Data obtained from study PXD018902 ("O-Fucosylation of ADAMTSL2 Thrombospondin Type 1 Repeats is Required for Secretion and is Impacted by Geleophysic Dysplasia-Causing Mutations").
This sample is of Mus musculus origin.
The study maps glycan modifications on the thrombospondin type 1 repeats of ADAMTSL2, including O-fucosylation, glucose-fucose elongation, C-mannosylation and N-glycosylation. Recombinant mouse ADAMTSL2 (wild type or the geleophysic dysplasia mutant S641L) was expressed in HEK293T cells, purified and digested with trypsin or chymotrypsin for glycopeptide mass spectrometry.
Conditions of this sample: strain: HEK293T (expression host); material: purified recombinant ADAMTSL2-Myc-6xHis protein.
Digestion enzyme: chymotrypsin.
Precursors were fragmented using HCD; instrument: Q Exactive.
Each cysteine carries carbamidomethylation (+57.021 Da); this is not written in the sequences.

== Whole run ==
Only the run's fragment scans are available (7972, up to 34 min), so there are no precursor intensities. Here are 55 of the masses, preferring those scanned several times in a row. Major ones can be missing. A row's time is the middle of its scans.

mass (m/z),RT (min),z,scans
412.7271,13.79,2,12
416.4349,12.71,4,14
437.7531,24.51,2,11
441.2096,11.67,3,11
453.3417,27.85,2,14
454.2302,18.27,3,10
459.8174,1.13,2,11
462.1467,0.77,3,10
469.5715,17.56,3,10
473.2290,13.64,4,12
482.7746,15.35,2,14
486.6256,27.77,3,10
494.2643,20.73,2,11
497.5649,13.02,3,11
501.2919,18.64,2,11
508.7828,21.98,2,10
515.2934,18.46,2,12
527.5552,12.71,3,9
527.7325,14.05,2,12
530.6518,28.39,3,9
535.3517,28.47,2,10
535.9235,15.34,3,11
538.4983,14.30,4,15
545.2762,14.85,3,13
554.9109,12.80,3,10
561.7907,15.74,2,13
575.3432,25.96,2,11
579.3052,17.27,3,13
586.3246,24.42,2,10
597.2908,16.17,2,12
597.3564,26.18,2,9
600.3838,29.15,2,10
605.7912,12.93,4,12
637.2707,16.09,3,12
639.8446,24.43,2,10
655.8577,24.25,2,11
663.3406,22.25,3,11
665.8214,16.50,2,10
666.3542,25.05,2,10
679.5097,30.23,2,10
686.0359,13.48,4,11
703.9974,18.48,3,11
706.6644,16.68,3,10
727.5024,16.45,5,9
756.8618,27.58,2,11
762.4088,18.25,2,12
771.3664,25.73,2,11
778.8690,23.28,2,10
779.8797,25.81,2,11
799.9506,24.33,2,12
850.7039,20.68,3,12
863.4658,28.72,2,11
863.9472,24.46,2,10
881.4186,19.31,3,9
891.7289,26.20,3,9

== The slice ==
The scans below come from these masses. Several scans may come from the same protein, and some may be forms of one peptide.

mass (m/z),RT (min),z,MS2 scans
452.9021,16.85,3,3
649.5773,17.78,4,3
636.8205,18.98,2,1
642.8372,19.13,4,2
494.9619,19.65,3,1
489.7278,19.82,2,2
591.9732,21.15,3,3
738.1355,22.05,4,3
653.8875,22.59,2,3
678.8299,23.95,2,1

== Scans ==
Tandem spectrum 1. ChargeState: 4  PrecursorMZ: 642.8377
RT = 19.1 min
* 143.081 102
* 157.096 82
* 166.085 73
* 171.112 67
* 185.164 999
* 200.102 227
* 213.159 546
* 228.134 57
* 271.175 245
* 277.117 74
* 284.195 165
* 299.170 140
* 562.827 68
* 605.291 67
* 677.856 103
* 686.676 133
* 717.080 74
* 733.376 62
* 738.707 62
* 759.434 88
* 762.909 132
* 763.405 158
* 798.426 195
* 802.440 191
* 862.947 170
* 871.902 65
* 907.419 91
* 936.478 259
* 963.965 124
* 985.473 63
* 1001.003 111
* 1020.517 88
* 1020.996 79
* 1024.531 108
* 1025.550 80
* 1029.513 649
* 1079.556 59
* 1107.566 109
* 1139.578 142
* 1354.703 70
Best hit: IVAAGVGEFEAGISKN(+0.98)GQTREHALL, low or IVAAGVGEFEAGISKNGQ(+0.98)TREHALL, very low
Too few site-determining ions to place the modification firmly.
Identified fragments under the best match: 143.081 int. AA | 157.096 int. GV | 171.112 int. VA | 185.164 a2+ | 200.102 int. AAG | 213.159 b2+ | 228.134 int. AGV | 277.117 int. EF | 284.195 b3+ | 299.170 int. VAAG | 677.856 y12++ | 686.676 y19+++ | 738.707 y21+++ | 762.909 y14++ | 763.405 y14++ M+1 | 798.426 y15++ | 862.947 y16++ | 936.478 y17++ | 1001.003 y18++ | 1020.517 y19-H2O++ | 1020.996 y19-NH3++ | 1029.513 y19++ | 1107.566 y21++ | 1139.578 y10+ | 1354.703 y12+

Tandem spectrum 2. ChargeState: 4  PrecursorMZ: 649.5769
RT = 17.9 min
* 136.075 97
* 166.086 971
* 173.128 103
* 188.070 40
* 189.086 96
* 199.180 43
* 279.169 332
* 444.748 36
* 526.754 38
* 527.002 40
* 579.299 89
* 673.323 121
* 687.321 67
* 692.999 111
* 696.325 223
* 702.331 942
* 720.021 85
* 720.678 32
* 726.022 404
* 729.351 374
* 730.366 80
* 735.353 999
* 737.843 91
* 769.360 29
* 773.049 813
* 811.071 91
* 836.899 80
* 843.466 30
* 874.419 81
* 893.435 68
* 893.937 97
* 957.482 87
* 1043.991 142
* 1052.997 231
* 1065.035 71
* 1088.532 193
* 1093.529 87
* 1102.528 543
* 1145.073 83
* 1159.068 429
Best hit: STSQKISRPGDSDDSRSVNSVLLF, high
Identified fragments: 166.086 y1+ | 189.086 b2+ | 279.169 y2+ | 444.748 b8++ | 579.299 b11++ | 673.323 b19+++ | 702.331 b20+++ | 735.353 b21+++ | 737.843 b14++ | 773.049 b22+++ | 1043.991 b20-H2O++ | 1052.997 b20++ | 1093.529 b21-H2O++ | 1102.528 b21++ | 1159.068 b22++

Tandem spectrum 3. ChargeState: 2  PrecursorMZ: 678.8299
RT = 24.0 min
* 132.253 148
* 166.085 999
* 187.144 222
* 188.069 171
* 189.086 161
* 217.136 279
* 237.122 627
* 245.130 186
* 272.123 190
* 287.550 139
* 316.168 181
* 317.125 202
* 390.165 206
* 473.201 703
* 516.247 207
Best hit: LMAAEPYETIAF with an M+1 precursor, high
Identified fragments: 166.085 y1+ | 217.136 a2+ | 237.122 y2+ | 245.130 b2+ | 272.123 int. AAE | 316.168 b3+ | 390.165 int. EPY | 516.247 b5+

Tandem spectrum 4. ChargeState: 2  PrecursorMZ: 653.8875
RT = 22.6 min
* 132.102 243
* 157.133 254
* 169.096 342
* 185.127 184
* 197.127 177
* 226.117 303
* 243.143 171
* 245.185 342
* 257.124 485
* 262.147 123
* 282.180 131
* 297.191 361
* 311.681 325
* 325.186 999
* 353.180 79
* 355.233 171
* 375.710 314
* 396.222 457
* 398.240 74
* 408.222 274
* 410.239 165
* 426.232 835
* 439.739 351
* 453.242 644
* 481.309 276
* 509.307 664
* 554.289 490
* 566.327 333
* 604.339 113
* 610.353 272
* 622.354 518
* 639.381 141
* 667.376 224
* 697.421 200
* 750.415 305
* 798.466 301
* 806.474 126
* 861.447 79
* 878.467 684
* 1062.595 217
Best hit: ALPAGVTPVQQLL, low or ALPAGVTPVQQIL, low
I/L variants: identical fragment masses.
Identified fragments under the best match: 132.102 y1+ | 157.133 a2+ | 185.127 b2+ | 226.117 int. PAG | 245.185 y2+ | 282.180 b3+ | 325.186 int. PVQ | 355.233 y3-H2O+ | 410.239 b5+ | 426.232 int. TPVQ | 453.242 int. PVQQ | 481.309 a6+ | 509.307 b6+ | 566.327 int. PVQQL | 610.353 b7+ | 697.421 y6+ | 798.466 y7+ | 806.474 b9+ | 1062.595 b11+

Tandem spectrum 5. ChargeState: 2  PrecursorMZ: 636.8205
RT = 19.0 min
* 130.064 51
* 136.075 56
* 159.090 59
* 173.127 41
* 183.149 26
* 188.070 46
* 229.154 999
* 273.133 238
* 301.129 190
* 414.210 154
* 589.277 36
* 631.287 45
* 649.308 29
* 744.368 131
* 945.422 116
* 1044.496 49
Best hit: NWIQDKCVPL, high
Identified fragments: 159.090 imm(W) | 229.154 y2+ | 273.133 a2+ | 301.129 b2+ | 414.210 b3+ | 945.422 b7+ | 1044.496 b8+

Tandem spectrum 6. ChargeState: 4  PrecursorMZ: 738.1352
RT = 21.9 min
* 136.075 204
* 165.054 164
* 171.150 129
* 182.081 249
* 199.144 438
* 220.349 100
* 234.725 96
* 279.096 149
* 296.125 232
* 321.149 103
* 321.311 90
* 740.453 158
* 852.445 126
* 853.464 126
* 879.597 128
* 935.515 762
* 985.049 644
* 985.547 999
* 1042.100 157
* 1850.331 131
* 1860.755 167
Best hit: VVVMPKKRQALVEFEDVLGACNAVNY, low
Identified fragments: 136.075 imm(Y) | 171.150 a2+ | 182.081 y1+ | 199.144 b2+ | 279.096 y2-NH3+ | 296.125 y2+ | 852.445 b23+++ | 935.515 b16++ | 985.049 b17++ | 985.547 b17++ M+1

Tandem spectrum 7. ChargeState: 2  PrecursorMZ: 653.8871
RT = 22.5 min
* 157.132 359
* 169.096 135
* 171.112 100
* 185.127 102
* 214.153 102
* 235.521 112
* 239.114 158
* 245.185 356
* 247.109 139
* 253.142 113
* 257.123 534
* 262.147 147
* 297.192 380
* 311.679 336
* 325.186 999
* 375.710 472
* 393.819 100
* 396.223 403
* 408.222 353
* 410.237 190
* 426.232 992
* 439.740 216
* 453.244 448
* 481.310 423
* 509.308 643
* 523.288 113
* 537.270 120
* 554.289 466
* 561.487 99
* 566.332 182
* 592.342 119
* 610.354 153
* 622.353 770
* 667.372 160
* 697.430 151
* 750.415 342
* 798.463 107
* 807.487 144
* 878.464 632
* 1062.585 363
Best hit: ALPAGVTPVQQLL, low or ALPAGVTPVQQIL, low
I/L variants: identical fragment masses.
Identified fragments under the best match: 157.132 a2+ | 185.127 b2+ | 245.185 y2+ | 325.186 int. PVQ | 410.237 b5+ | 426.232 int. TPVQ | 453.244 int. PVQQ | 481.310 a6+ | 509.308 b6+ | 523.288 int. PAGVTP | 592.342 b7-H2O+ | 610.354 b7+ | 697.430 y6+ | 798.463 y7+ | 1062.585 b11+

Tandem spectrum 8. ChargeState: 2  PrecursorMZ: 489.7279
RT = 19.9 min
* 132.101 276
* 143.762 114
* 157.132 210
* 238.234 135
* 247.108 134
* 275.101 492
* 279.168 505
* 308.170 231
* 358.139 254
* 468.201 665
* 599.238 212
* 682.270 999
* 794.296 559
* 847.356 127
Best hit: HGICMTFL, very high
Identified fragments: 132.101 y1+ | 279.168 y2+ | 308.170 b3+ | 468.201 b4+ | 599.238 b5+ | 682.270 b6-H2O+ | 847.356 b7+

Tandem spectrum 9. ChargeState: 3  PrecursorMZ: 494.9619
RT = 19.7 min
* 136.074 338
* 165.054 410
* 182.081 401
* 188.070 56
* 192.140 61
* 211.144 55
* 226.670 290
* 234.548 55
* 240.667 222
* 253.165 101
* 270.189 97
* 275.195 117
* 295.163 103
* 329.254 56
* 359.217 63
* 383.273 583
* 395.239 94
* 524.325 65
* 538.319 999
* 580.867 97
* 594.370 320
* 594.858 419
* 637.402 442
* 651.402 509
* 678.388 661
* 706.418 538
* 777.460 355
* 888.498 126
Best hit: IRLPPEVNRILY, very high
Identified fragments: 136.074 imm(Y) | 182.081 y1+ | 192.140 b3++ | 211.144 int. LP | 240.667 b4++ | 253.165 b2-NH3+ | 270.189 b2+ | 295.163 y2+ | 383.273 b3+ | 538.319 b9++ | 594.858 b10++ | 651.402 b11++ | 678.388 y5+ | 706.418 b6+ | 777.460 y6+

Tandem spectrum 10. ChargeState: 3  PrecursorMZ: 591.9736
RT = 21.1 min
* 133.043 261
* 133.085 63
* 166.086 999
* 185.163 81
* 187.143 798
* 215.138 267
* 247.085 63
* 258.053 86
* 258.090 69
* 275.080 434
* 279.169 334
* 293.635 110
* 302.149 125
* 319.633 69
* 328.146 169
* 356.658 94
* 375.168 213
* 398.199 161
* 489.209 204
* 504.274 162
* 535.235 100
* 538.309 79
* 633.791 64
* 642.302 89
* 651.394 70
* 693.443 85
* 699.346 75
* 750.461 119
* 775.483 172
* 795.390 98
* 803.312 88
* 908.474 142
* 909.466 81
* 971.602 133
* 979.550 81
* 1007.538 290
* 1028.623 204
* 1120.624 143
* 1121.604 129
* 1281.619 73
Best hit: TICNPCGPVQRIVIF, very high
Identified fragments: 133.043 imm(C(cam)) | 166.086 y1+ | 187.143 a2+ | 215.138 b2+ | 247.085 int. CN-CO | 258.090 int. PC | 275.080 int. CN | 279.169 y2+ | 375.168 b3+ | 489.209 b4+ | 633.791 b11-NH3++ | 642.302 b11++ | 693.443 int. PVQRIV | 775.483 y6+ | 803.312 b7+ | 971.602 y8+ | 1028.623 y9+

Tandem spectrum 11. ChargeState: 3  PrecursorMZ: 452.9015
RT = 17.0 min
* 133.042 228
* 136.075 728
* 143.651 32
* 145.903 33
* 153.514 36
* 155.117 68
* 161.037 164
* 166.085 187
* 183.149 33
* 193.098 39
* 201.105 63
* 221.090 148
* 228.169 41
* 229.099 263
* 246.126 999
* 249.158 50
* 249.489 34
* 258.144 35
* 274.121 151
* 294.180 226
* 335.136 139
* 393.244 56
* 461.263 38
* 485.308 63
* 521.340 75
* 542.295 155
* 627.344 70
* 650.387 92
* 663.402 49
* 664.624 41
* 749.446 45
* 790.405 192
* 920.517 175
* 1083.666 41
Best hit: CLYGNVEKVKF, very high
Identified fragments: 133.042 a1+ | 136.075 imm(Y) | 166.085 y1+ | 193.098 int. YG-CO | 221.090 int. YG | 228.169 int. KV | 246.126 a2+ | 258.144 int. EK | 274.121 b2+ | 294.180 y2+ | 335.136 int. YGN | 393.244 y3+ | 485.308 int. EKVK | 521.340 y4+ | 542.295 y9++ | 650.387 y5+ | 749.446 y6+ | 920.517 y8+

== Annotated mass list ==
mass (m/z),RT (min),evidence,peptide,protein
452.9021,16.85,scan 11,CLYGNVEKVKF,Hnrnpl
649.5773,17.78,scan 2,STSQKISRPGDSDDSRSVNSVLLF,Hnrnpl
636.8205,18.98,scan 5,NWIQDKCVPL,-
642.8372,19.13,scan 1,IVAAGVGEFEAGISKN(+0.98)GQTREHALL (uncertain),"Eef1a1 (or a close relative), if the peptide is right"
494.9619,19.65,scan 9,IRLPPEVNRILY,Sf3b6
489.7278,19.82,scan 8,HGICMTFL,-
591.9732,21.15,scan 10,TICNPCGPVQRIVIF,Hnrnpl
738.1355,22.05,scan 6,VVVMPKKRQALVEFEDVLGACNAVNY (uncertain),"Hnrnpl, if the peptide is right"
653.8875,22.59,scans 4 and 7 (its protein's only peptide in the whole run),ALPAGVTPVQQLL (I or L uncertain),Gtf2a1 (rests on one peptide)
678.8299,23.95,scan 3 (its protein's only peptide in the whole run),LMAAEPYETIAF with an M+1 precursor,Sf3a2 (rests on one peptide)

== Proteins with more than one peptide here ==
- Scans 2, 10 and 11: 3 peptides of Heterogeneous nuclear ribonucleoprotein L (Hnrnpl, Q8R081). These scans cover residues 171-194, 210-224 and 401-411 of its 586 residues. Scan 6 may belong here too.